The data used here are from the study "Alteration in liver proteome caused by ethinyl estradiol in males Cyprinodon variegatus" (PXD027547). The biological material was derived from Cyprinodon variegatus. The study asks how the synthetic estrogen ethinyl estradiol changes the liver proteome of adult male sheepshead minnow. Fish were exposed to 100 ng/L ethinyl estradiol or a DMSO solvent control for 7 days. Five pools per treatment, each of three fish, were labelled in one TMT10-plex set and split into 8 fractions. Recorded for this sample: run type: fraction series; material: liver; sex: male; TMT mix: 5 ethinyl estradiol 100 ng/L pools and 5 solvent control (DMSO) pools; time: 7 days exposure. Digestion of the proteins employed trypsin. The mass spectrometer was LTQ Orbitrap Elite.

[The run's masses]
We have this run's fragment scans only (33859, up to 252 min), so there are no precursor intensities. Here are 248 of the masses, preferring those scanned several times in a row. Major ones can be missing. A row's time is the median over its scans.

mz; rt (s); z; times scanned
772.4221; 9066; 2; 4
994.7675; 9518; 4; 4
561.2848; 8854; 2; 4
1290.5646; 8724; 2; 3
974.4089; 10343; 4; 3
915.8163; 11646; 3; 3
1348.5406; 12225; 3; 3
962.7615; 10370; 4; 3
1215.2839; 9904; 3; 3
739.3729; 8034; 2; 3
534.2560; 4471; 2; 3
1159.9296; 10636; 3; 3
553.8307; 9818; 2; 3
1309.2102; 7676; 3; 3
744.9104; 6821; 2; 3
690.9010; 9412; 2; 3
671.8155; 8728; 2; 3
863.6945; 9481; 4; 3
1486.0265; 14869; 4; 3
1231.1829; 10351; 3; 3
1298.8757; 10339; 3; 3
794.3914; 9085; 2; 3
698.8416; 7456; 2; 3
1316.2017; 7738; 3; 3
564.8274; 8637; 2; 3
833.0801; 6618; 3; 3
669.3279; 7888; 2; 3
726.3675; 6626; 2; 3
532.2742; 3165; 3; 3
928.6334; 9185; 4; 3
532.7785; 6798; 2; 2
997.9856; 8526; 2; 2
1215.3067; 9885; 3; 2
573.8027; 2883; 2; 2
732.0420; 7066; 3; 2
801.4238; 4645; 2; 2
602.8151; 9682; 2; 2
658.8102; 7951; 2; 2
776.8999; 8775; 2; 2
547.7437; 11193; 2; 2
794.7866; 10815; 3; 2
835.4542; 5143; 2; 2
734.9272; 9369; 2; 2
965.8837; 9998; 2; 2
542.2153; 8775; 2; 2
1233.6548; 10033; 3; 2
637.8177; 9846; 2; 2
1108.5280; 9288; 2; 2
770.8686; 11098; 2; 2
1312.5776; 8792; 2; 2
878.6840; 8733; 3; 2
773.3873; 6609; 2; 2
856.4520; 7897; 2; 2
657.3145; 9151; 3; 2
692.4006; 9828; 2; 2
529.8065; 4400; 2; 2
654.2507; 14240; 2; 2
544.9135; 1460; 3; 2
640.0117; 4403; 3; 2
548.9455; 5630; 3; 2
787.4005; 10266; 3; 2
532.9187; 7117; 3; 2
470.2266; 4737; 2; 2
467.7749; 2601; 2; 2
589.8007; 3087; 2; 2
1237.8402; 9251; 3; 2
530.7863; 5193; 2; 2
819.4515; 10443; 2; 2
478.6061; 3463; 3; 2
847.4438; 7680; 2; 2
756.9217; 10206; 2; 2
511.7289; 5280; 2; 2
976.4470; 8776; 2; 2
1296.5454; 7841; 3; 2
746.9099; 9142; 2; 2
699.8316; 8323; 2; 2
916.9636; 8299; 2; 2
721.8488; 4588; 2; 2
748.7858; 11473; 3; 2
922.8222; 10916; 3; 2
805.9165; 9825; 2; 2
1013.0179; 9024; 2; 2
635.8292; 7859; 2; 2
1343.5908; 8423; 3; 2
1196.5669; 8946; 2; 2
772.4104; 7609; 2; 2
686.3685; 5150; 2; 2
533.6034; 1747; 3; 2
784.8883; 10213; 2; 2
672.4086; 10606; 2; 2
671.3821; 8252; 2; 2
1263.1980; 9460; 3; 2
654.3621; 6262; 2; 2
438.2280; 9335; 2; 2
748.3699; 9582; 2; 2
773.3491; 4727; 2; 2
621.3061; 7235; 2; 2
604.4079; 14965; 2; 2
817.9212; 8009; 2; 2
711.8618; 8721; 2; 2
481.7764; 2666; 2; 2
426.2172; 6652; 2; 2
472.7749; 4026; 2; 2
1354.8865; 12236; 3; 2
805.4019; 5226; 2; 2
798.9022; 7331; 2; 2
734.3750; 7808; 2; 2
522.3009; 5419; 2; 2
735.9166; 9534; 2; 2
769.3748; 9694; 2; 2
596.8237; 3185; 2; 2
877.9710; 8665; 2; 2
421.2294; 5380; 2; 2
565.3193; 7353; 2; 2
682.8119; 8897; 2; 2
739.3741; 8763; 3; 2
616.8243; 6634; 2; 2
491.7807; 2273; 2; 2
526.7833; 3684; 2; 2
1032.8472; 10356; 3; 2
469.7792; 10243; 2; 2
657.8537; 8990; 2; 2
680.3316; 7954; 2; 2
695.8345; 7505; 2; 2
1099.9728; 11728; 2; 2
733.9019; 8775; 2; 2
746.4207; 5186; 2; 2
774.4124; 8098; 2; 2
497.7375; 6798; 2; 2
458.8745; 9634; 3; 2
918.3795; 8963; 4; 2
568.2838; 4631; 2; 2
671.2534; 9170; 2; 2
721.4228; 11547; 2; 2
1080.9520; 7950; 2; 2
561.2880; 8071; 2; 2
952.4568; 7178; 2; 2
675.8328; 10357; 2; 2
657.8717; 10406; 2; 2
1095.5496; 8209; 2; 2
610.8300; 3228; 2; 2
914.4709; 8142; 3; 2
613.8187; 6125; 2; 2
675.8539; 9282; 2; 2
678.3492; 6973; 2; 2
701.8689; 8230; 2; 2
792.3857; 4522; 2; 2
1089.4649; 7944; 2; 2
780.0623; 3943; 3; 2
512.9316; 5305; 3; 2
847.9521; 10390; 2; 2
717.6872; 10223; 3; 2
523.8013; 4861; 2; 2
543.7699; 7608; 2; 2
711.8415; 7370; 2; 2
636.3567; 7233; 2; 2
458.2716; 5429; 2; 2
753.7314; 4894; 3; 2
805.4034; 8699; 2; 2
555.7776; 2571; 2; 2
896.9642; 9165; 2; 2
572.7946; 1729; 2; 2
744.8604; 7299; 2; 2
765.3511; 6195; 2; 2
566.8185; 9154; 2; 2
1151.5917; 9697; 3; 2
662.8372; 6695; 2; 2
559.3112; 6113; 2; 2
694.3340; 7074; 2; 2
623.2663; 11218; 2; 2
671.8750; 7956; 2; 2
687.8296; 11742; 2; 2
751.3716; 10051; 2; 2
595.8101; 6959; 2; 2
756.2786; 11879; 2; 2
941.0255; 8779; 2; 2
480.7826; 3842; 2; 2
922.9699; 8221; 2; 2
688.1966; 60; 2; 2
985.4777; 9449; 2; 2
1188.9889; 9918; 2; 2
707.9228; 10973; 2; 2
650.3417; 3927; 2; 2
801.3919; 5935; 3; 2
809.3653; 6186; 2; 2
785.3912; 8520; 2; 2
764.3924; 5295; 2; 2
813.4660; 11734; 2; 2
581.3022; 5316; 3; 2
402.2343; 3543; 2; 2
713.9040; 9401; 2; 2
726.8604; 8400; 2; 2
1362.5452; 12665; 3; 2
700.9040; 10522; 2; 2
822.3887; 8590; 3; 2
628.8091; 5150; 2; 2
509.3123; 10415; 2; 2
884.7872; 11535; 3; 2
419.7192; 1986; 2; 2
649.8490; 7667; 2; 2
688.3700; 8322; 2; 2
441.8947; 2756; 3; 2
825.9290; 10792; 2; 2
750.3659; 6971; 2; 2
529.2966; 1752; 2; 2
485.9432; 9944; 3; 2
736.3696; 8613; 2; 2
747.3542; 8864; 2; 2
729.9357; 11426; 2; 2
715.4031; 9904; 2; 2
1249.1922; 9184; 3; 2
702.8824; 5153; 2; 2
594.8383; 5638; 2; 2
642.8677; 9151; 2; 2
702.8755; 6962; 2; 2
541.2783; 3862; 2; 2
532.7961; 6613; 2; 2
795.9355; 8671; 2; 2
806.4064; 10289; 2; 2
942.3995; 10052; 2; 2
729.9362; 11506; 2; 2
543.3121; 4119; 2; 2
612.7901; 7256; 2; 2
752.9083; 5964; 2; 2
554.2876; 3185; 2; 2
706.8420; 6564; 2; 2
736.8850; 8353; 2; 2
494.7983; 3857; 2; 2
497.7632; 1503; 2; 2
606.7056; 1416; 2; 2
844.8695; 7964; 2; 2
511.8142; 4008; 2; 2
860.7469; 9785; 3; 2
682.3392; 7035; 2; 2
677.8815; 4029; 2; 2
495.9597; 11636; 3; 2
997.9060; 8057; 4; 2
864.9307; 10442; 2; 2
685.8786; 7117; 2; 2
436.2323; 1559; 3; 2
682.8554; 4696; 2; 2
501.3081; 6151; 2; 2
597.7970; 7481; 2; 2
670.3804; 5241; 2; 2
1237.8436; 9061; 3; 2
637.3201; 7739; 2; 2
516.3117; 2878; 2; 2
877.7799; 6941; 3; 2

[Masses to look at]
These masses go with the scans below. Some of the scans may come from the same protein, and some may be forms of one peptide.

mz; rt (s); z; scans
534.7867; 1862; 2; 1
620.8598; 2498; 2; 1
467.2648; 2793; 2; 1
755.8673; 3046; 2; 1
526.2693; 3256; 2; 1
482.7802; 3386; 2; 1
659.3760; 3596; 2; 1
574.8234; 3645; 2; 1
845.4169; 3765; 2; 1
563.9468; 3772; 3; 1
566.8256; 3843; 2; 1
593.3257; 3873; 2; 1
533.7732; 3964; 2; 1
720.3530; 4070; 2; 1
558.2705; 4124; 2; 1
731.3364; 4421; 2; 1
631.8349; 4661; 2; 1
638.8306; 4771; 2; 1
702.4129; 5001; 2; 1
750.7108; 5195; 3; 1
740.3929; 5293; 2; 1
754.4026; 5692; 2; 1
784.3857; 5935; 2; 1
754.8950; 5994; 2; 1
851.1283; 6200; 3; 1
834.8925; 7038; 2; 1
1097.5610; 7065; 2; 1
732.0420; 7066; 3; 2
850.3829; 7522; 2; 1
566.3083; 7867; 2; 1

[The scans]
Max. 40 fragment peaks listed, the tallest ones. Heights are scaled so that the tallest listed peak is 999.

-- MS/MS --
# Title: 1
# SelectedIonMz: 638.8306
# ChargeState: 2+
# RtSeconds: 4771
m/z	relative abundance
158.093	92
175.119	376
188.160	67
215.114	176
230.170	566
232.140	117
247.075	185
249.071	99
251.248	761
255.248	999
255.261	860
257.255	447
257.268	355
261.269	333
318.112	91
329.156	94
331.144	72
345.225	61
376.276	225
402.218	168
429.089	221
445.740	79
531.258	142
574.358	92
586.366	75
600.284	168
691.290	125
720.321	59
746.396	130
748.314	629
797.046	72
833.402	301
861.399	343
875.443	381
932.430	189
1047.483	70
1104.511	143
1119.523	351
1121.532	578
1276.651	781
Fragment annotation: 175.119 -> y1 +R | 232.140 -> y2 +G | 345.225 -> y3 +L | 586.366 -> y6 +GLA | 746.396 -> y7 +C[+57.0215] | 875.443 -> y8 +E | 402.218 -> b2 +[+229.1629]-GD | 531.258 -> b3 +E | 691.290 -> b4 +C[+57.0215] | 748.314 -> b5 +G | 861.399 -> b6 +L | 932.430 -> b7 +A | 158.093 -> y1-NH3 | 215.114 -> y2-NH3 | 720.321 -> a5 | 833.402 -> a6 | 1276.651 -> precursor | 331.144 -> C[+57.0215]GL internal | 230.170 -> cleaved tag
What it could be:
* [+229.1629]-GDEC[+57.0215]GLALGR - 99%

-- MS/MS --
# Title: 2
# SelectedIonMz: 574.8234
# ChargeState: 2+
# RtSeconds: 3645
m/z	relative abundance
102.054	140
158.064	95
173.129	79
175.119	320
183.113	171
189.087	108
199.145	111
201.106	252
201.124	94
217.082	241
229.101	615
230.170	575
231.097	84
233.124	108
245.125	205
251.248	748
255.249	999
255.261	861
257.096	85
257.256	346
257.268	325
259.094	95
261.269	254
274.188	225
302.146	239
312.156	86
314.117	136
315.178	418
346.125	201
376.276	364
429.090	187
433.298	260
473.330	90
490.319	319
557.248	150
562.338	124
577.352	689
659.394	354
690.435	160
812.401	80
Fragment annotation: 376.276 -> y1 +K[+229.1629] | 433.298 -> y2 +G | 490.319 -> y3 +G | 577.352 -> y4 +S | 690.435 -> y5 +L | 201.124 -> b2 +IS | 183.113 -> b2-H2O | 312.156 -> b3-H2O | 173.129 -> a2 | 346.125 -> SEE internal | 102.054 -> imm. E | 230.170 -> cleaved tag
What it could be:
* ISEELSGGK[+229.1629] - 50%
* LSEELSGGK[+229.1629] - 50%
The I/L forms fit the peaks equally well.

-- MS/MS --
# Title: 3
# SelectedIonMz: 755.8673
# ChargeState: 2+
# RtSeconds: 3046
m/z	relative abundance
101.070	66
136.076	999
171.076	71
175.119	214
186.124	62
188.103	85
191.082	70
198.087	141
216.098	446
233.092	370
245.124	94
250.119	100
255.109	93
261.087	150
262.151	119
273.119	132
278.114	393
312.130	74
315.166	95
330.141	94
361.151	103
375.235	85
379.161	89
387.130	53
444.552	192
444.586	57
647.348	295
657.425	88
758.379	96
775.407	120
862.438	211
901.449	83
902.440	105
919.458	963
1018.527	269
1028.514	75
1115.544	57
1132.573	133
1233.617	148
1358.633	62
Fragment annotation: 175.119 -> y1 +R | 262.151 -> y2 +S | 375.235 -> y3 +L | 647.348 -> y6 +GSQ | 775.407 -> y7 +Q | 862.438 -> y8 +S | 919.458 -> y9 +G | 1018.527 -> y10 +V | 1132.573 -> y11 +N | 1233.617 -> y12 +T | 278.114 -> b2 +YN | 379.161 -> b3 +T | 245.124 -> y2-NH3 | 758.379 -> y7-NH3 | 901.449 -> y9-H2O | 902.440 -> y9-NH3 | 1115.544 -> y11-NH3 | 261.087 -> b2-NH3 | 361.151 -> b3-H2O | 250.119 -> a2 | 188.103 -> NT-CO internal | 198.087 -> NT-H2O internal | 216.098 -> NT internal | 255.109 -> GSQ-H2O internal | 273.119 -> GSQ internal | 312.130 -> NTN-H2O internal | 315.166 -> TNV internal | 330.141 -> NTN internal | 101.070 -> imm. Q | 136.076 -> imm. Y
What it could be:
* YNTNVGSQGSQLSR - 99%

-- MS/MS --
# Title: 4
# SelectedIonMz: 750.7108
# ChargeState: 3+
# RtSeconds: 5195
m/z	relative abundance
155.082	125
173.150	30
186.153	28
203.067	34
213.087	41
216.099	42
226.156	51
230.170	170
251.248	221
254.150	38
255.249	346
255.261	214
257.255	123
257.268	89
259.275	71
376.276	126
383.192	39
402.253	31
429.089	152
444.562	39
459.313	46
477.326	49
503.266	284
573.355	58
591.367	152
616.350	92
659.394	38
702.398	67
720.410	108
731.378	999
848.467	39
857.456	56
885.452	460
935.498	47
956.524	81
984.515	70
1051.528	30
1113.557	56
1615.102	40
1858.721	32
Fragment annotation: 376.276 -> y1 +K[+229.1629] | 477.326 -> y2 +T | 591.367 -> y3 +N | 720.410 -> y4 +E | 848.467 -> y5 +Q | 935.498 -> y6 +S | 503.266 -> b3 +[+229.1629]-GTD | 616.350 -> b4 +L | 731.378 -> b5 +D | 885.452 -> b7 +PG | 984.515 -> b8 +V | 1113.557 -> b9 +E | 459.313 -> y2-H2O | 573.355 -> y3-H2O | 702.398 -> y4-H2O | 857.456 -> a7 | 956.524 -> a8 | 155.082 -> PG internal | 203.067 -> SD internal | 213.087 -> DP internal | 216.099 -> SQ internal | 254.150 -> PGV internal | 383.192 -> LDPG internal | 230.170 -> cleaved tag
What it could be:
* [+229.1629]-GTDLDPGVESDSQENTK[+229.1629] - 99%

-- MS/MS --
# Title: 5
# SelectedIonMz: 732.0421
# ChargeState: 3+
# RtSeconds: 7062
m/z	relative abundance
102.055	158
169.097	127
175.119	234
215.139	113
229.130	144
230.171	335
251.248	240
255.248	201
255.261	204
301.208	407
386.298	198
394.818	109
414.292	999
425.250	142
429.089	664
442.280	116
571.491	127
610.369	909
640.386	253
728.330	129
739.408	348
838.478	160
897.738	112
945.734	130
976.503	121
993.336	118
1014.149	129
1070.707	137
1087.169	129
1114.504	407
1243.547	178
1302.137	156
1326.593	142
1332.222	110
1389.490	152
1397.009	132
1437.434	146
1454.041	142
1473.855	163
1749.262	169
Fragment annotation: 175.119 -> y1 +R | 442.280 -> y4 +PVA | 610.369 -> y6 +PA | 739.408 -> y7 +E | 838.478 -> y8 +V | 301.208 -> b1 +[+229.1629]-A | 414.292 -> b2 +I | 640.386 -> b4 +PE | 1114.504 -> b8 | 1243.547 -> b9 +E | 229.130 -> y2-NH3 | 425.250 -> y4-NH3 | 386.298 -> a2 | 169.097 -> PA internal | 102.055 -> imm. E | 230.171 -> cleaved tag
What it could be:
* [+229.1629]-AIPEEDDDELVEPAPVAR - 99%

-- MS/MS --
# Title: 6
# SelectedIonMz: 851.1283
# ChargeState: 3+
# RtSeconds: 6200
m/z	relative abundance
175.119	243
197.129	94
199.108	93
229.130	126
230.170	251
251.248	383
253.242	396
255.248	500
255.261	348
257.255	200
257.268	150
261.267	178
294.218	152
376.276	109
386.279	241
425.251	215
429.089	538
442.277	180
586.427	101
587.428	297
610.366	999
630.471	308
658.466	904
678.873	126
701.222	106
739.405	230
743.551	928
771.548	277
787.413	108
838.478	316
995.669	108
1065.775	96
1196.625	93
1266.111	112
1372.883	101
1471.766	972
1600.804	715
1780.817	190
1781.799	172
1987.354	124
Relative to scan 5, the neutral mass is about 357.26 Da heavier. Recurring here: that scan's y1, y4, y6, y7 and y8. Moved by the same mass: that scan's b1 to 658.466 (b2 here), b2 to 771.548 (b3 here), b8 to 1471.766 (b9 here), b9 to 1600.804 (b10 here).
Fragment annotation: 175.119 -> y1 +R | 442.277 -> y4 +PVA | 610.366 -> y6 +PA | 739.405 -> y7 +E | 838.478 -> y8 +V | 1780.817 -> y16 | 587.428 -> b1 +[+229.1629]-K[+229.1629] | 294.218 -> b1(2+) | 658.466 -> b2 +A | 771.548 -> b3 +I | 386.279 -> b3(2+) | 678.873 -> b8(2+) | 1471.766 -> b9 +D | 1600.804 -> b10 +E | 229.130 -> y2-NH3 | 425.251 -> y4-NH3 | 630.471 -> a2 | 743.551 -> a3 | 197.129 -> PV internal | 701.222 -> PEEDDD internal | 230.170 -> cleaved tag
What it could be:
* [+229.1629]-K[+229.1629]AIPEEDDDELVEPAPVAR - 99%

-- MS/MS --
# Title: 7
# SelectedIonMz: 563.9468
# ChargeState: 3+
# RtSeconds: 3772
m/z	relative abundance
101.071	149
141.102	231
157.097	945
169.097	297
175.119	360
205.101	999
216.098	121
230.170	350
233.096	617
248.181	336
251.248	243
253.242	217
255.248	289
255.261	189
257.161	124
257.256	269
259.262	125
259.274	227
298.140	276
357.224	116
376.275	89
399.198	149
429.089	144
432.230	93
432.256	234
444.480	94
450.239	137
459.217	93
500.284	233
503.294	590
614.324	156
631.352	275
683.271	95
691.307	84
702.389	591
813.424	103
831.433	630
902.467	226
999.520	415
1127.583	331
Fragment annotation: 175.119 -> y1 +R | 432.256 -> y4 +GTV | 503.294 -> y5 +A | 631.352 -> y6 +Q | 702.389 -> y7 +A | 831.433 -> y8 +E | 902.467 -> y9 +A | 999.520 -> y10 +P | 233.096 -> b2 +TM | 691.307 -> b7 | 257.161 -> y2-NH3 | 357.224 -> y3-H2O | 614.324 -> y6-NH3 | 813.424 -> y8-H2O | 205.101 -> a2 | 141.102 -> PA-CO internal | 157.097 -> VG internal | 169.097 -> PA internal | 216.098 -> TN internal | 298.140 -> PAE internal | 101.071 -> imm. Q
What it could be:
* TMVGSTNPAEAQAGTVR - 99%

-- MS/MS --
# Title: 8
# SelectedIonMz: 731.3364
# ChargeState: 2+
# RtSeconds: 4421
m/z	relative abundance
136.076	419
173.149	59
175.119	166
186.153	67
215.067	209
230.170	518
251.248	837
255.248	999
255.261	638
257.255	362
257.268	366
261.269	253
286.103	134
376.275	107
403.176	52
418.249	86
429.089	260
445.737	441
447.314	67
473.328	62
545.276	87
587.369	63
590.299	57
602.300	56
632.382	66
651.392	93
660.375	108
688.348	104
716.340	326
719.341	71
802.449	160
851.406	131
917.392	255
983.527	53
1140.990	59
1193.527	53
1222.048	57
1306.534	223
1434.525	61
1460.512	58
Fragment annotation: 175.119 -> y1 +R | 917.392 -> y7 | 545.276 -> b3 +[+229.1629]-AED | 602.300 -> b4 +G | 716.340 -> b5 +N | 403.176 -> y3-NH3 | 688.348 -> a5 | 136.076 -> imm. Y | 230.170 -> cleaved tag
What it could be:
* [+229.1629]-AEDGNYYNMR - 90%

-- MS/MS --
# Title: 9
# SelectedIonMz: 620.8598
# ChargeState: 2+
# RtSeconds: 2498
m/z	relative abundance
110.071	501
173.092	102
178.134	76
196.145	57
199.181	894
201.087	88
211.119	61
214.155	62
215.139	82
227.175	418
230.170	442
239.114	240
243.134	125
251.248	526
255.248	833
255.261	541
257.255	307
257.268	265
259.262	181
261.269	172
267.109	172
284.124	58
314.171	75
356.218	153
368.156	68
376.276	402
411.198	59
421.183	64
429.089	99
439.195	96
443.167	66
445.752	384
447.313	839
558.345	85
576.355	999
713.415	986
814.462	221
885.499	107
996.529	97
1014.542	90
Fragment annotation: 376.276 -> y1 +K[+229.1629] | 447.313 -> y2 +A | 576.355 -> y3 +E | 713.415 -> y4 +H | 814.462 -> y5 +T | 885.499 -> y6 +A | 1014.542 -> y7 +E | 227.175 -> b2 +LI | 356.218 -> b3 +E | 558.345 -> y3-H2O | 996.529 -> y7-H2O | 199.181 -> a2 | 173.092 -> AT internal | 201.087 -> EA internal | 211.119 -> TH-CO internal | 215.139 -> IE-CO internal | 239.114 -> TH internal | 243.134 -> IE internal | 267.109 -> HE internal | 314.171 -> IEA internal | 368.156 -> THE internal | 439.195 -> EATH internal | 110.071 -> imm. H | 230.170 -> cleaved tag
What it could be:
* LIEATHEAK[+229.1629] - 99%

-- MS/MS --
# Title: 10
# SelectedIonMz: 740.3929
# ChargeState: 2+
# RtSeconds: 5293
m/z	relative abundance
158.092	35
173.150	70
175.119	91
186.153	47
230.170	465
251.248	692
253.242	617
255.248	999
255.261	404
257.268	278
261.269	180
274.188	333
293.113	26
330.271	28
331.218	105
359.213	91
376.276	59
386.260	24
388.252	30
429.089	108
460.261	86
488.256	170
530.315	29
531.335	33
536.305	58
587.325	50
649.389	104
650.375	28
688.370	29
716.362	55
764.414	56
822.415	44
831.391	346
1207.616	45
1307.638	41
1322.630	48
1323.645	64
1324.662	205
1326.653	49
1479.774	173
Fragment annotation: 376.276 -> y1 +K[+229.1629] | 536.305 -> y2 +C[+57.0215] | 649.389 -> y3 +L | 764.414 -> y4 +D | 359.213 -> b1 +[+229.1629]-E | 488.256 -> b2 +E | 587.325 -> b3 +V | 716.362 -> b4 +E | 831.391 -> b5 +D | 331.218 -> a1 | 460.261 -> a2 | 688.370 -> a4 | 1479.774 -> precursor | 230.170 -> cleaved tag
What it could be:
* [+229.1629]-EEVEDLC[+57.0215]K[+229.1629] - 95%

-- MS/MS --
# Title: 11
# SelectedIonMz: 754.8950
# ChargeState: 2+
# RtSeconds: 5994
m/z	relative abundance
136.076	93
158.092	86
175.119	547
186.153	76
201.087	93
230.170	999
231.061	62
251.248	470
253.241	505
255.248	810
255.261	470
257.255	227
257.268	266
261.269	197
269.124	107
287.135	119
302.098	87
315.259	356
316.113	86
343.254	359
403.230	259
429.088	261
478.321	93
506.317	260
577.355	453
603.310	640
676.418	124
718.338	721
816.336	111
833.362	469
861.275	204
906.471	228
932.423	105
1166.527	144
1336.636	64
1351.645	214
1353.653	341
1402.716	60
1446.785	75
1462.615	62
Fragment annotation: 175.119 -> y1 +R | 403.230 -> y3 +VE | 603.310 -> y5 +AE | 718.338 -> y6 +D | 833.362 -> y7 +N[+0.9840] | 932.423 -> y8 +V | 1166.527 -> y10 +YA | 343.254 -> b1 +[+229.1629]-L | 506.317 -> b2 +Y | 577.355 -> b3 +A | 676.418 -> b4 +V | 906.471 -> b6 +N[+0.9840]D | 158.092 -> y1-NH3 | 287.135 -> y2-NH3 | 816.336 -> y7-NH3 | 315.259 -> a1 | 478.321 -> a2 | 201.087 -> AE internal | 231.061 -> N[+0.9840]D internal | 302.098 -> N[+0.9840]DA internal | 316.113 -> DAE internal | 136.076 -> imm. Y | 230.170 -> cleaved tag
What it could be:
* [+229.1629]-LYAVN[+0.9840]DAEVER - 98%

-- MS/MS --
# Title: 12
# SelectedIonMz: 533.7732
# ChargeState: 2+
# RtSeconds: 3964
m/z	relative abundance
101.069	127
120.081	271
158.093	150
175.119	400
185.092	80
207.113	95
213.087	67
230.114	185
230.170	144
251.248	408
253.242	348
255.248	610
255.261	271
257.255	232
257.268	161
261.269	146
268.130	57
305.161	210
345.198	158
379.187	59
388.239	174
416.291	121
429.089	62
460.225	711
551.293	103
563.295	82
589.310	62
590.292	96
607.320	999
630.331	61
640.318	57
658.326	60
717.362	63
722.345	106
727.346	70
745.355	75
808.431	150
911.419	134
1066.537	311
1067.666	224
Fragment annotation: 175.119 -> y1 +R | 607.320 -> y5 | 722.345 -> y6 +D | 345.198 -> b1 +[+229.1629]-D | 460.225 -> b2 +D | 658.326 -> b4 +PT | 745.355 -> b5 +S | 158.093 -> y1-NH3 | 305.161 -> y2-NH3 | 589.310 -> y5-H2O | 590.292 -> y5-NH3 | 640.318 -> b4-H2O | 727.346 -> b5-H2O | 630.331 -> a4 | 717.362 -> a5 | 1066.537 -> precursor | 185.092 -> DP-CO internal | 213.087 -> DP internal | 120.081 -> imm. F | 230.170 -> cleaved tag
What it could be:
* [+229.1629]-DDPTSFR - 99%

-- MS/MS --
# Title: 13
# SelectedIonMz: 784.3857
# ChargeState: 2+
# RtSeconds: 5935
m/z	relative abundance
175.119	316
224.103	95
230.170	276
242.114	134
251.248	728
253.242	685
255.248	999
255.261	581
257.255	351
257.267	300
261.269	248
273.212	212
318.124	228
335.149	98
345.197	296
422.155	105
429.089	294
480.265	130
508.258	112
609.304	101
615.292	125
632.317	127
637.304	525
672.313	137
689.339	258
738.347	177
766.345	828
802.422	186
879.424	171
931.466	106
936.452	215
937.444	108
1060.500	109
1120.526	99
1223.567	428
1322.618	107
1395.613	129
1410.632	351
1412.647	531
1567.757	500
Fragment annotation: 175.119 -> y1 +R | 335.149 -> y2 +C[+57.0215] | 632.317 -> y5 +PSI | 689.339 -> y6 +G | 802.422 -> y7 +I | 931.466 -> y8 +E | 1060.500 -> y9 +E | 1223.567 -> y10 +Y | 345.197 -> b1 +[+229.1629]-D | 508.258 -> b2 +Y | 637.304 -> b3 +E | 766.345 -> b4 +E | 879.424 -> b5 +I | 936.452 -> b6 +G | 1120.526 -> b8 +PS | 318.124 -> y2-NH3 | 615.292 -> y5-NH3 | 672.313 -> y6-NH3 | 480.265 -> a2 | 609.304 -> a3 | 738.347 -> a4 | 1567.757 -> precursor | 224.103 -> GPS-H2O internal | 242.114 -> GPS internal | 422.155 -> YEE internal | 230.170 -> cleaved tag
What it could be:
* [+229.1629]-DYEEIGPSIC[+57.0215]R - 99%

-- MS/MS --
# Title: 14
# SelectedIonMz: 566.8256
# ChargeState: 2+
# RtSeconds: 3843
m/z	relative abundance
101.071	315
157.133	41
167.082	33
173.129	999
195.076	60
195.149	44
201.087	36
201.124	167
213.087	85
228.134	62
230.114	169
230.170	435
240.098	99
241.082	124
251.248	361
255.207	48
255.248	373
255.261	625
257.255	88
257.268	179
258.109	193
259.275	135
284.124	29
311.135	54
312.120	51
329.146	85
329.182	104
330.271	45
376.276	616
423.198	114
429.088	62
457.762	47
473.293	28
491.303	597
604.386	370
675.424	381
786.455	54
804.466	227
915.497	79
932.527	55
Fragment annotation: 376.276 -> y1 +K[+229.1629] | 491.303 -> y2 +D | 604.386 -> y3 +L | 675.424 -> y4 +A | 804.466 -> y5 +E | 932.527 -> y6 +Q | 201.124 -> b2 +TV | 329.182 -> b3 +Q | 473.293 -> y2-H2O | 786.455 -> y5-H2O | 915.497 -> y6-NH3 | 457.762 -> y6-H2O(2+) | 173.129 -> a2 | 201.087 -> EA internal | 228.134 -> VQ internal | 230.114 -> QE-CO internal | 240.098 -> QE-H2O internal | 258.109 -> QE internal | 311.135 -> QEA-H2O internal | 329.146 -> QEA internal | 101.071 -> imm. Q | 230.170 -> cleaved tag
What it could be:
* TVQEALDK[+229.1629] - 99%

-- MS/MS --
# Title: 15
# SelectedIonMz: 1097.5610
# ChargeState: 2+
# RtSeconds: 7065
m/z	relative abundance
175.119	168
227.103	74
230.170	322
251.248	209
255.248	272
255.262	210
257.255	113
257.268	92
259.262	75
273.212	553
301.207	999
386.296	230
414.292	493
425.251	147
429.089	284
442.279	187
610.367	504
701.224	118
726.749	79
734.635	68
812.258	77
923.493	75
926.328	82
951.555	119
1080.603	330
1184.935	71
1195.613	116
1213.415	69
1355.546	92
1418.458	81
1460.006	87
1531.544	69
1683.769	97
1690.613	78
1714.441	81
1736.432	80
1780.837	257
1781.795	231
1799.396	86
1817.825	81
Same neutral mass as scan 5, at another charge and at about the same time. Shared peaks include that scan's b1, b2, y1, y4 and y6.
Fragment annotation: 175.119 -> y1 +R | 442.279 -> y4 +PVA | 610.367 -> y6 +PA | 951.555 -> y9 +LVE | 1080.603 -> y10 +E | 1683.769 -> y15 | 1780.837 -> y16 +P | 301.207 -> b1 +[+229.1629]-A | 414.292 -> b2 +I | 425.251 -> y4-NH3 | 273.212 -> a1 | 386.296 -> a2 | 227.103 -> PE internal | 701.224 -> PEEDDD internal | 230.170 -> cleaved tag
What it could be:
* [+229.1629]-AIPEEDDDELVEPAPVAR - 99%

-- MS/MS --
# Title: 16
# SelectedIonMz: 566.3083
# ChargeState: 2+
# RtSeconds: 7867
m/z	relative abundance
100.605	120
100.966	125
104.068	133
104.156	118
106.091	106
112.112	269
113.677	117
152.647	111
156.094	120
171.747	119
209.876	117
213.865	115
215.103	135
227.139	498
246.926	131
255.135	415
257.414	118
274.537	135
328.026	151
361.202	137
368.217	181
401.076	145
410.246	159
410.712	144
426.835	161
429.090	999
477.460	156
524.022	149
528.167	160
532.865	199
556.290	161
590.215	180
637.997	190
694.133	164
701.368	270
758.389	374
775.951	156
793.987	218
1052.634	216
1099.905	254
Fragment annotation: nothing assigned
What it could be: not identified

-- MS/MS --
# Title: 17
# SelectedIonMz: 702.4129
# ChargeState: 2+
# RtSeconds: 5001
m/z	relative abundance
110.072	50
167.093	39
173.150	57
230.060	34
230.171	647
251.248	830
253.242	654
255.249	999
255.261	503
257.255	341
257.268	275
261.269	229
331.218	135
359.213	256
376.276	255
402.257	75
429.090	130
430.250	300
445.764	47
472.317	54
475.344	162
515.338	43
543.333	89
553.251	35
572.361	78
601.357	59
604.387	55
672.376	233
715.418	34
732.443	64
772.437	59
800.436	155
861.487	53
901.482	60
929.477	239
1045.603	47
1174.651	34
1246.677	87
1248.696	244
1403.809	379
Fragment annotation: 376.276 -> y1 +K[+229.1629] | 475.344 -> y2 +V | 604.387 -> y3 +E | 732.443 -> y4 +Q | 861.487 -> y5 +E | 1045.603 -> y7 +AL | 359.213 -> b1 +[+229.1629]-E | 430.250 -> b2 +A | 543.333 -> b3 +L | 672.376 -> b4 +E | 800.436 -> b5 +Q | 929.477 -> b6 +E | 715.418 -> y4-NH3 | 331.218 -> a1 | 402.257 -> a2 | 515.338 -> a3 | 772.437 -> a5 | 901.482 -> a6 | 1403.809 -> precursor | 230.171 -> cleaved tag
What it could be:
* [+229.1629]-EALEQEVK[+229.1629] - 99%

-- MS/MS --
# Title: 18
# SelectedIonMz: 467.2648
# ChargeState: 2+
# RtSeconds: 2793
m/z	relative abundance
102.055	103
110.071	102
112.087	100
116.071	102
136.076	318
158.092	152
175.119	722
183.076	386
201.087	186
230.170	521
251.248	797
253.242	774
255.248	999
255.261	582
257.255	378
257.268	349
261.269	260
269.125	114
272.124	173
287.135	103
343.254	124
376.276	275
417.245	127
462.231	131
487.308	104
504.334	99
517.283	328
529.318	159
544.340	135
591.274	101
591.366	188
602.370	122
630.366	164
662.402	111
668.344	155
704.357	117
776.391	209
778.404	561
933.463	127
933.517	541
Fragment annotation: 376.276 -> y1 +K[+229.1629] | 504.334 -> y2 +Q | 591.366 -> y3 +S | 662.402 -> y4 +A | 201.087 -> b2 +[+42.0106]-SA | 272.124 -> b3 +A | 487.308 -> y2-NH3 | 183.076 -> b2-H2O | 102.055 -> a1 | 933.517 -> precursor | 230.170 -> cleaved tag
What it could be:
* [+42.0106]-SAAASQK[+229.1629] - 90%

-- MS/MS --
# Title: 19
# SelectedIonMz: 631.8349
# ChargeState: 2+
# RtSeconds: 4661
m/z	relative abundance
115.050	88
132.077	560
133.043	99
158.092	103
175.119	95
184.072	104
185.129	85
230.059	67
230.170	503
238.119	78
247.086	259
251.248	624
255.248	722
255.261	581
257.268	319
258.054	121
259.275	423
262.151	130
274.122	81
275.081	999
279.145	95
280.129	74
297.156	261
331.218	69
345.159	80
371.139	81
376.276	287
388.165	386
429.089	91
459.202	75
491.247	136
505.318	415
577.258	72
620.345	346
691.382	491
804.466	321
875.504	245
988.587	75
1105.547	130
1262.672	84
Fragment annotation: 376.276 -> y1 +K[+229.1629] | 505.318 -> y2 +E | 620.345 -> y3 +D | 691.382 -> y4 +A | 804.466 -> y5 +L | 875.504 -> y6 +A | 988.587 -> y7 +L | 275.081 -> b2 +NC[+57.0215] | 388.165 -> b3 +L | 459.202 -> b4 +A | 258.054 -> b2-NH3 | 371.139 -> b3-NH3 | 247.086 -> a2 | 185.129 -> LA internal | 274.122 -> C[+57.0215]L internal | 345.159 -> C[+57.0215]LA internal | 133.043 -> imm. C(cam) | 230.170 -> cleaved tag
What it could be:
* NC[+57.0215]LALADEK[+229.1629] - 99%

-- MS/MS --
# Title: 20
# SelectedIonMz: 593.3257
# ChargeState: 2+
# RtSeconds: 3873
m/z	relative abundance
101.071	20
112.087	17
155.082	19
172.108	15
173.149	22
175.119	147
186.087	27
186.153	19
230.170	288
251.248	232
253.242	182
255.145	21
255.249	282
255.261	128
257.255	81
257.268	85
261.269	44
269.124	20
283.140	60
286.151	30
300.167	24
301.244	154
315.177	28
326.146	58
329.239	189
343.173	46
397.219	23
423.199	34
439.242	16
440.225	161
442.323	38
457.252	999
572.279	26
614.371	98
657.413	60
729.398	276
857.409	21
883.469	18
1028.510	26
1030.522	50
Fragment annotation: 175.119 -> y1 +R | 457.252 -> y4 +PGQ | 572.279 -> y5 +D | 857.409 -> y8 +IGD | 329.239 -> b1 +[+229.1629]-V | 442.323 -> b2 +I | 614.371 -> b4 +GD | 729.398 -> b5 +D | 883.469 -> b7 +PG | 286.151 -> y2-NH3 | 343.173 -> y3-NH3 | 439.242 -> y4-H2O | 440.225 -> y4-NH3 | 301.244 -> a1 | 155.082 -> PG internal | 186.087 -> GQ internal | 283.140 -> PGQ internal | 101.071 -> imm. Q | 112.087 -> imm. R-NH3 | 230.170 -> cleaved tag
What it could be:
* [+229.1629]-VIGDDPGQR - 99%

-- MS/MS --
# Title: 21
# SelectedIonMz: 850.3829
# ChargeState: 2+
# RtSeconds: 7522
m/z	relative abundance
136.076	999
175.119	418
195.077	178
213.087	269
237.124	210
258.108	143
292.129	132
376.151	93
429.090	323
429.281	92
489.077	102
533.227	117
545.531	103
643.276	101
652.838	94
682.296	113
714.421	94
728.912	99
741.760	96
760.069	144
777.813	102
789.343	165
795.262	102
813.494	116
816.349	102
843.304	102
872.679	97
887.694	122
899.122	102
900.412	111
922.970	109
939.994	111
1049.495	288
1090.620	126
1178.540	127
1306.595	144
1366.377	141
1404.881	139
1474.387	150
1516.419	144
Fragment annotation: 175.119 -> y1 +R | 533.227 -> y4 +NED | 789.343 -> y6 +QQ | 1049.495 -> y8 +FI | 1178.540 -> y9 +E | 1306.595 -> y10 +Q | 643.276 -> y5-H2O | 213.087 -> b2-H2O | 376.151 -> b3-H2O | 258.108 -> QE internal | 292.129 -> YQ internal | 136.076 -> imm. Y
What it could be:
* [+42.0106]-STYQEFIQQNEDR - 95%

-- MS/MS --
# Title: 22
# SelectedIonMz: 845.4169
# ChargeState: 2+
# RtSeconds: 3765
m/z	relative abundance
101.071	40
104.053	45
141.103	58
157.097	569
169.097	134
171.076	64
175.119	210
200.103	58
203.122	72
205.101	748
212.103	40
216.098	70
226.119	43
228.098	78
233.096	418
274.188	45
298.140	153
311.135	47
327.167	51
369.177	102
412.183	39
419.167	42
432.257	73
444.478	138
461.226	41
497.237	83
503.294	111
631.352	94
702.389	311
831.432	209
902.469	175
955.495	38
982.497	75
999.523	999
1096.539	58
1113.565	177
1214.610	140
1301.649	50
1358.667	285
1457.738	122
Same neutral mass as scan 7, at another charge and at about the same time. Recurring here: scan 7's y1, y4, y5, y6, y7, y8, y9 and y10.
Fragment annotation: 175.119 -> y1 +R | 274.188 -> y2 +V | 432.257 -> y4 +GT | 503.294 -> y5 +A | 631.352 -> y6 +Q | 702.389 -> y7 +A | 831.432 -> y8 +E | 902.469 -> y9 +A | 999.523 -> y10 +P | 1113.565 -> y11 +N | 1214.610 -> y12 +T | 1301.649 -> y13 +S | 1358.667 -> y14 +G | 1457.738 -> y15 +V | 233.096 -> b2 +TM | 982.497 -> y10-NH3 | 1096.539 -> y11-NH3 | 205.101 -> a2 | 141.103 -> PA-CO internal | 157.097 -> VG internal | 169.097 -> PA internal | 200.103 -> AQ internal | 212.103 -> NP internal | 216.098 -> TN internal | 298.140 -> PAE internal | 369.177 -> PAEA internal | 412.183 -> NPAE internal | 497.237 -> PAEAQ internal | 101.071 -> imm. Q | 104.053 -> imm. M
What it could be:
* TMVGSTNPAEAQAGTVR - 99%

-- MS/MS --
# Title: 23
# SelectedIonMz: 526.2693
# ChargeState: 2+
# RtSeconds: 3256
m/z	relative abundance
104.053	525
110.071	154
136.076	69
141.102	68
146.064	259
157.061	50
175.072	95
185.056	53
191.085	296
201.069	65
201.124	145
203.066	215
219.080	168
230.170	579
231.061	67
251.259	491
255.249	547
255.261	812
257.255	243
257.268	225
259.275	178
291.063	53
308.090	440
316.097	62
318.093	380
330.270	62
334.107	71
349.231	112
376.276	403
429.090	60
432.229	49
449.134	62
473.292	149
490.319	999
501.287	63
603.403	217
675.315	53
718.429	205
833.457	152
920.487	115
Fragment annotation: 376.276 -> y1 +K[+229.1629] | 490.319 -> y2 +N | 603.403 -> y3 +I | 718.429 -> y4 +D | 833.457 -> y5 +D | 920.487 -> y6 +S | 219.080 -> b2 +MS | 334.107 -> b3 +D | 449.134 -> b4 +D | 473.292 -> y2-NH3 | 201.069 -> b2-H2O | 316.097 -> b3-H2O | 191.085 -> a2 | 318.093 -> SDD internal | 104.053 -> imm. M | 230.170 -> cleaved tag
What it could be:
* MSDDINK[+229.1629] - 99%

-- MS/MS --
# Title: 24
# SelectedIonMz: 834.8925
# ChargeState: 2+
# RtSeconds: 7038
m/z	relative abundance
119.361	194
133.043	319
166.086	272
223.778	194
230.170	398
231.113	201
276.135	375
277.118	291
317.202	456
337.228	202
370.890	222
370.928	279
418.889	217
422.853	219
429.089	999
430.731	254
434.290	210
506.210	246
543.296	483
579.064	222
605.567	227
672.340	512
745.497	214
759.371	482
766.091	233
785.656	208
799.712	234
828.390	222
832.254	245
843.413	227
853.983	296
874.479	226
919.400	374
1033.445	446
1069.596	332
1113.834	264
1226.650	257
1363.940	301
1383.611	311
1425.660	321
Fragment annotation: 166.086 -> y1 +F | 317.202 -> b1 +[+229.1629]-S | 543.296 -> b3 +PE | 672.340 -> b4 +E | 759.371 -> b5 +S | 919.400 -> b6 +C[+57.0215] | 1033.445 -> b7 +N | 276.135 -> y2-H2O | 277.118 -> y2-NH3 | 133.043 -> imm. C(cam) | 230.170 -> cleaved tag
What it could be:
* [+229.1629]-SPEESC[+57.0215]NQLTQF - 99%

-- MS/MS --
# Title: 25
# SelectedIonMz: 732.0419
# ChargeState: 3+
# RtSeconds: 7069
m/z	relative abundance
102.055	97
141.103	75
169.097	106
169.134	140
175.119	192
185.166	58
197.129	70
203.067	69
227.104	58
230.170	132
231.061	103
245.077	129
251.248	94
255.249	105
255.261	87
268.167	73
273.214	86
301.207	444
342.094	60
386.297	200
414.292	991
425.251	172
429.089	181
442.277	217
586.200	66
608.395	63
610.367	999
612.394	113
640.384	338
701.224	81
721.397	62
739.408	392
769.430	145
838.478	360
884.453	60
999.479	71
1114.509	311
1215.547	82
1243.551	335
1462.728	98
Same precursor as scan 5 and at about the same time. Recurring here: that scan's b4, b8, b9, y1, y4, y6, y7 and y8.
Fragment annotation: 175.119 -> y1 +R | 442.277 -> y4 +PVA | 610.367 -> y6 +PA | 739.408 -> y7 +E | 838.478 -> y8 +V | 301.207 -> b1 +[+229.1629]-A | 414.292 -> b2 +I | 640.384 -> b4 +PE | 769.430 -> b5 +E | 884.453 -> b6 +D | 999.479 -> b7 +D | 1114.509 -> b8 +D | 1243.551 -> b9 +E | 425.251 -> y4-NH3 | 721.397 -> y7-H2O | 273.214 -> a1 | 386.297 -> a2 | 612.394 -> a4 | 141.103 -> PA-CO internal | 169.097 -> PA internal | 169.134 -> PV-CO internal | 197.129 -> PV internal | 203.067 -> DD-CO internal | 227.104 -> PE internal | 231.061 -> DD internal | 245.077 -> ED internal | 268.167 -> APV internal | 586.200 -> PEEDD internal | 701.224 -> PEEDDD internal | 102.055 -> imm. E | 230.170 -> cleaved tag
What it could be:
* [+229.1629]-AIPEEDDDELVEPAPVAR - 99%

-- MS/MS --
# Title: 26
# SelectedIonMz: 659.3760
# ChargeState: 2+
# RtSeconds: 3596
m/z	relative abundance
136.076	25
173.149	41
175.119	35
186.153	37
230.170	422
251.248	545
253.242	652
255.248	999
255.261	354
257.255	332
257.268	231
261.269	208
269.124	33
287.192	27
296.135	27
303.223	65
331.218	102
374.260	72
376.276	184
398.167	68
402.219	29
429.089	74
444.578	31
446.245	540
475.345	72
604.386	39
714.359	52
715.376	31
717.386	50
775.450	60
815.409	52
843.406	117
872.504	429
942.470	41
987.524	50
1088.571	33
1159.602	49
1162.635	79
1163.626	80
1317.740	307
Fragment annotation: 376.276 -> y1 +K[+229.1629] | 475.345 -> y2 +V | 604.386 -> y3 +E | 775.450 -> y5 +GN | 872.504 -> y6 +P | 987.524 -> y7 +D | 331.218 -> b1 +[+229.1629]-T | 446.245 -> b2 +D | 714.359 -> b5 +PGN | 843.406 -> b6 +E | 942.470 -> b7 +V | 303.223 -> a1 | 815.409 -> a6 | 1317.740 -> precursor | 269.124 -> PGN internal | 398.167 -> PGNE internal | 230.170 -> cleaved tag
What it could be:
* [+229.1629]-TDPGNEVK[+229.1629] - 99%

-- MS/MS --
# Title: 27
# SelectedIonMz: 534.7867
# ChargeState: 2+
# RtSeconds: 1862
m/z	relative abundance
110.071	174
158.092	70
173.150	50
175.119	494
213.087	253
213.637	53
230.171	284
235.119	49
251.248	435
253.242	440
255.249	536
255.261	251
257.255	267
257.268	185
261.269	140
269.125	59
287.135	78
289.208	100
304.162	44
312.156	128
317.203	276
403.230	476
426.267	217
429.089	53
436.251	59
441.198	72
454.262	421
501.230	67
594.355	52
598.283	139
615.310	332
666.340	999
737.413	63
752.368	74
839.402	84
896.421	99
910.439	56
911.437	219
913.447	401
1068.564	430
Fragment annotation: 175.119 -> y1 +R | 304.162 -> y2 +E | 403.230 -> y3 +V | 615.310 -> y5 +PD | 752.368 -> y6 +H | 317.203 -> b1 +[+229.1629]-S | 454.262 -> b2 +H | 666.340 -> b4 +PD | 158.092 -> y1-NH3 | 287.135 -> y2-NH3 | 501.230 -> y4-NH3 | 598.283 -> y5-NH3 | 436.251 -> b2-H2O | 289.208 -> a1 | 426.267 -> a2 | 1068.564 -> precursor | 213.087 -> PD internal | 235.119 -> HP internal | 312.156 -> PDV internal | 441.198 -> PDVE internal | 110.071 -> imm. H | 230.171 -> cleaved tag
What it could be:
* [+229.1629]-SHPDVER - 99%

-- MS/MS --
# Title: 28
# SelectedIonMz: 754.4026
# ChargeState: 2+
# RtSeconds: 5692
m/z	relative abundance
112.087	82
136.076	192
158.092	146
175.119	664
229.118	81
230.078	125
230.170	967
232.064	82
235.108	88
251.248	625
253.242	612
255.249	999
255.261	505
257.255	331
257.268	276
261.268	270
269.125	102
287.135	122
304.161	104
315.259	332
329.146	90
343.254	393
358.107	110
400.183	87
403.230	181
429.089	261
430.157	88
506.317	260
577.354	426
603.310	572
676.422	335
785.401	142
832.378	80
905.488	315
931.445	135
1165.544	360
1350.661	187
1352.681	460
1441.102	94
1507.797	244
Relative to scan 11, this peptide measures about 0.98 Da lighter. Shared peaks include that scan's b1, b2, b3, b4, y1, y3 and y5. Shifted by that mass: scan 11's b6 to 905.488, y7 to 832.378, y8 to 931.445, y10 to 1165.544.
Fragment annotation: 175.119 -> y1 +R | 304.161 -> y2 +E | 403.230 -> y3 +V | 603.310 -> y5 +AE | 832.378 -> y7 +ND | 931.445 -> y8 +V | 1165.544 -> y10 +YA | 343.254 -> b1 +[+229.1629]-L | 506.317 -> b2 +Y | 577.354 -> b3 +A | 676.422 -> b4 +V | 905.488 -> b6 +ND | 158.092 -> y1-NH3 | 287.135 -> y2-NH3 | 315.259 -> a1 | 1507.797 -> precursor | 229.118 -> EV internal | 230.078 -> ND internal | 235.108 -> YA internal | 329.146 -> VND internal | 400.183 -> AVND internal | 430.157 -> NDAE internal | 112.087 -> imm. R-NH3 | 136.076 -> imm. Y | 230.170 -> cleaved tag
What it could be:
* [+229.1629]-LYAVNDAEVER - 99%

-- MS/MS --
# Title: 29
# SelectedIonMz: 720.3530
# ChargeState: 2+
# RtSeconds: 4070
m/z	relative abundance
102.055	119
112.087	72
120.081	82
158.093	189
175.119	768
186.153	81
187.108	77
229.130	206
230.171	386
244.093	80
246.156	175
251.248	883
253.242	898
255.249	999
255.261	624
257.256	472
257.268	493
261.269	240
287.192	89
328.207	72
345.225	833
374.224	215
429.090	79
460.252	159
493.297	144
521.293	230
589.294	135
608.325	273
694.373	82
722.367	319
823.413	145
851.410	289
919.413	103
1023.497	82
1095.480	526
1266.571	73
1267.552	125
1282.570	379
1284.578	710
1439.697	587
Fragment annotation: 175.119 -> y1 +R | 246.156 -> y2 +A | 345.225 -> y3 +V | 460.252 -> y4 +D | 589.294 -> y5 +E | 919.413 -> y8 +SNE | 287.192 -> b1 +[+229.1629]-G | 374.224 -> b2 +S | 521.293 -> b3 +F | 608.325 -> b4 +S | 722.367 -> b5 +N | 851.410 -> b6 +E | 1095.480 -> b8 +ED | 158.093 -> y1-NH3 | 229.130 -> y2-NH3 | 493.297 -> a3 | 694.373 -> a5 | 823.413 -> a6 | 1439.697 -> precursor | 102.055 -> imm. E | 112.087 -> imm. R-NH3 | 120.081 -> imm. F | 230.171 -> cleaved tag
What it could be:
* [+229.1629]-GSFSNEEDVAR - 99%

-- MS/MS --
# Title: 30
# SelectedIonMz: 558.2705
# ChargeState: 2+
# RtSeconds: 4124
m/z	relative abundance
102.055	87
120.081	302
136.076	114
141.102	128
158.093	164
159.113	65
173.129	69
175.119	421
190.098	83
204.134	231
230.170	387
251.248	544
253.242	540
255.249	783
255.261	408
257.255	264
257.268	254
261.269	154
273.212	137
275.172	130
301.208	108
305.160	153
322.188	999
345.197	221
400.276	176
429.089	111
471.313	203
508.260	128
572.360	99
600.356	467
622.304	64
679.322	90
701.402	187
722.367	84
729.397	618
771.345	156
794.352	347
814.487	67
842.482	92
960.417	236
Fragment annotation: 175.119 -> y1 +R | 322.188 -> y2 +F | 771.345 -> y6 | 345.197 -> b1 +[+229.1629]-D | 508.260 -> b2 +Y | 622.304 -> b3 +N | 679.322 -> b4 +G | 794.352 -> b5 +D | 158.093 -> y1-NH3 | 305.160 -> y2-NH3 | 120.081 -> imm. F | 136.076 -> imm. Y | 230.170 -> cleaved tag
What it could be:
* [+229.1629]-DYNGDFR - 99%

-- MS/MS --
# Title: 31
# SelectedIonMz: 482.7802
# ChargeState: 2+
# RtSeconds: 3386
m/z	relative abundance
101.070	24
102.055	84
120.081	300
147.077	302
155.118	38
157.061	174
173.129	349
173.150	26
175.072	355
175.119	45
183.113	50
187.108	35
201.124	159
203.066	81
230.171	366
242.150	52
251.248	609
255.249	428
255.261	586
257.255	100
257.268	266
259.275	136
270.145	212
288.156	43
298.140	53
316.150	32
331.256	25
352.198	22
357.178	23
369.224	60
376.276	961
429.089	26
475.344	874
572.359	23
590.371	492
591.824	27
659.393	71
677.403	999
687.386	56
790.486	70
Fragment annotation: 376.276 -> y1 +K[+229.1629] | 475.344 -> y2 +V | 590.371 -> y3 +D | 677.403 -> y4 +S | 790.486 -> y5 +L | 175.072 -> b2 +SS | 288.156 -> b3 +L | 572.359 -> y3-H2O | 659.393 -> y4-H2O | 157.061 -> b2-H2O | 270.145 -> b3-H2O | 357.178 -> b4-H2O | 147.077 -> a2 | 173.129 -> SL-CO internal | 183.113 -> SL-H2O internal | 201.124 -> SL internal | 203.066 -> SD internal | 298.140 -> LSD-H2O internal | 316.150 -> LSD internal | 230.171 -> cleaved tag
What it could be:
* SSLSDVK[+229.1629] - 98%

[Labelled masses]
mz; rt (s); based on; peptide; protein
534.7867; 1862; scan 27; [+229.1629]-SHPDVER; Microsomal glutathione S-transferase 1 (A0A3Q2FFE9)
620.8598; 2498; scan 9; LIEATHEAK[+229.1629]; Glyoxylate reductase/hydroxypyruvate reductase (A0A3Q2GP95)
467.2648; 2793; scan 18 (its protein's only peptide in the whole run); [+42.0106]-SAAASQK[+229.1629]; Chromatin target of PRMT1a (A0A3Q2EEE3) (rests on one peptide)
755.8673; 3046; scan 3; YNTNVGSQGSQLSR; Bile salt export pump (A0A3Q2GFL9)
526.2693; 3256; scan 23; MSDDINK[+229.1629]; Bile salt export pump (A0A3Q2GFL9)
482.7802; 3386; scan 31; SSLSDVK[+229.1629]; Nucleoside diphosphate kinase (A0A3Q2DTG4)
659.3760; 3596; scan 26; [+229.1629]-TDPGNEVK[+229.1629]; Enoyl-CoA delta isomerase 2 (A0A3Q2DEZ3)
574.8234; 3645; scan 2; ISEELSGGK[+229.1629] (I or L uncertain); ACTR3
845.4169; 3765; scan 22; TMVGSTNPAEAQAGTVR; Nucleoside diphosphate kinase (A0A3Q2DTG4)
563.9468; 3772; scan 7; TMVGSTNPAEAQAGTVR; Nucleoside diphosphate kinase (A0A3Q2DTG4)
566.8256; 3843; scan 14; TVQEALDK[+229.1629]; Bile salt export pump (A0A3Q2GFL9)
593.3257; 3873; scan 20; [+229.1629]-VIGDDPGQR; D-glutamate cyclase (A0A3Q2EJY0)
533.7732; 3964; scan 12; [+229.1629]-DDPTSFR; Protein transport protein SEC23 (A0A3Q2GNZ3)
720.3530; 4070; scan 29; [+229.1629]-GSFSNEEDVAR; Microsomal glutathione S-transferase 1 (A0A3Q2FFE9)
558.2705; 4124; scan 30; [+229.1629]-DYNGDFR; Protein transport protein SEC23 (A0A3Q2GNZ3)
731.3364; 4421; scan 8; [+229.1629]-AEDGNYYNMR; D-glutamate cyclase (A0A3Q2EJY0)
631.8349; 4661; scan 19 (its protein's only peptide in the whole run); NC[+57.0215]LALADEK[+229.1629]; MacroH2A.1 histone (A0A3Q2GRJ7) (rests on one peptide)
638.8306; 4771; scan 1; [+229.1629]-GDEC[+57.0215]GLALGR; Delta-1-pyrroline-5-carboxylate synthase (A0A3Q2GMN9)
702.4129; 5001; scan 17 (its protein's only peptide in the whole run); [+229.1629]-EALEQEVK[+229.1629]; Prefoldin subunit 4 (A0A3Q2E0Y7) (rests on one peptide)
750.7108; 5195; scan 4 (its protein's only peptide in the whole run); [+229.1629]-GTDLDPGVESDSQENTK[+229.1629]; Caspase-3 (A0A3Q2CR90) (rests on one peptide)
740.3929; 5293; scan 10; [+229.1629]-EEVEDLC[+57.0215]K[+229.1629]; Delta-1-pyrroline-5-carboxylate synthase (A0A3Q2GMN9)
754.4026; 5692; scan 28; [+229.1629]-LYAVNDAEVER; Enoyl-CoA delta isomerase 2 (A0A3Q2DEZ3)
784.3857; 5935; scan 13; [+229.1629]-DYEEIGPSIC[+57.0215]R; ACTR3
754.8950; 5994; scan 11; [+229.1629]-LYAVN[+0.9840]DAEVER; Enoyl-CoA delta isomerase 2 (A0A3Q2DEZ3)
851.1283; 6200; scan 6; [+229.1629]-K[+229.1629]AIPEEDDDELVEPAPVAR; Bile salt export pump (A0A3Q2GFL9)
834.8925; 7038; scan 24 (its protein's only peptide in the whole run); [+229.1629]-SPEESC[+57.0215]NQLTQF; Glycogen [starch] synthase (A0A3Q2EEA0) (rests on one peptide)
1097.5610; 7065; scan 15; [+229.1629]-AIPEEDDDELVEPAPVAR; Bile salt export pump (A0A3Q2GFL9)
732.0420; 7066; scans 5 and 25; [+229.1629]-AIPEEDDDELVEPAPVAR; Bile salt export pump (A0A3Q2GFL9)
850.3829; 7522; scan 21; [+42.0106]-STYQEFIQQNEDR; Protein transport protein SEC23 (A0A3Q2GNZ3)
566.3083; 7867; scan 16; unlabelled; -

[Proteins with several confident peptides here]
- Scans 1 and 10: 2 peptides of Delta-1-pyrroline-5-carboxylate synthase (A0A3Q2GMN9). These scans cover residues 67-76 and 524-531 of its 779 residues.
- Scans 2 and 13: 2 peptides of Actin related protein 3 (ACTR3, A0A3Q2DVT5). These scans cover residues 364-372 and 414-424 of its 433 residues.
- Scans 3, 5, 6, 14, 15, 23 and 25: 5 peptides of Bile salt export pump (A0A3Q2GFL9). These scans cover residues 183-189, 717-735, 1149-1162 and 1197-1204 of its 1262 residues.
- Scans 7, 22 and 31: 2 peptides of Nucleoside diphosphate kinase (A0A3Q2DTG4). These scans cover residues 42-48 and 133-149 of its 197 residues.
- Scans 8 and 20: 2 peptides of D-glutamate cyclase (A0A3Q2EJY0). These scans cover residues 297-305 and 436-445 of its 623 residues.
- Scans 11, 26 and 28: 2 peptides of Enoyl-CoA delta isomerase 2 (A0A3Q2DEZ3). These scans cover residues 57-64 and 363-373 of its 397 residues.
- Scans 12, 21 and 30: 3 peptides of Protein transport protein SEC23 (A0A3Q2GNZ3). These scans cover residues 2-14, 394-400 and 564-570 of its 766 residues.
- Scans 27 and 29: 2 peptides of Microsomal glutathione S-transferase 1 (A0A3Q2FFE9). These scans cover residues 39-49 and 61-67 of its 151 residues.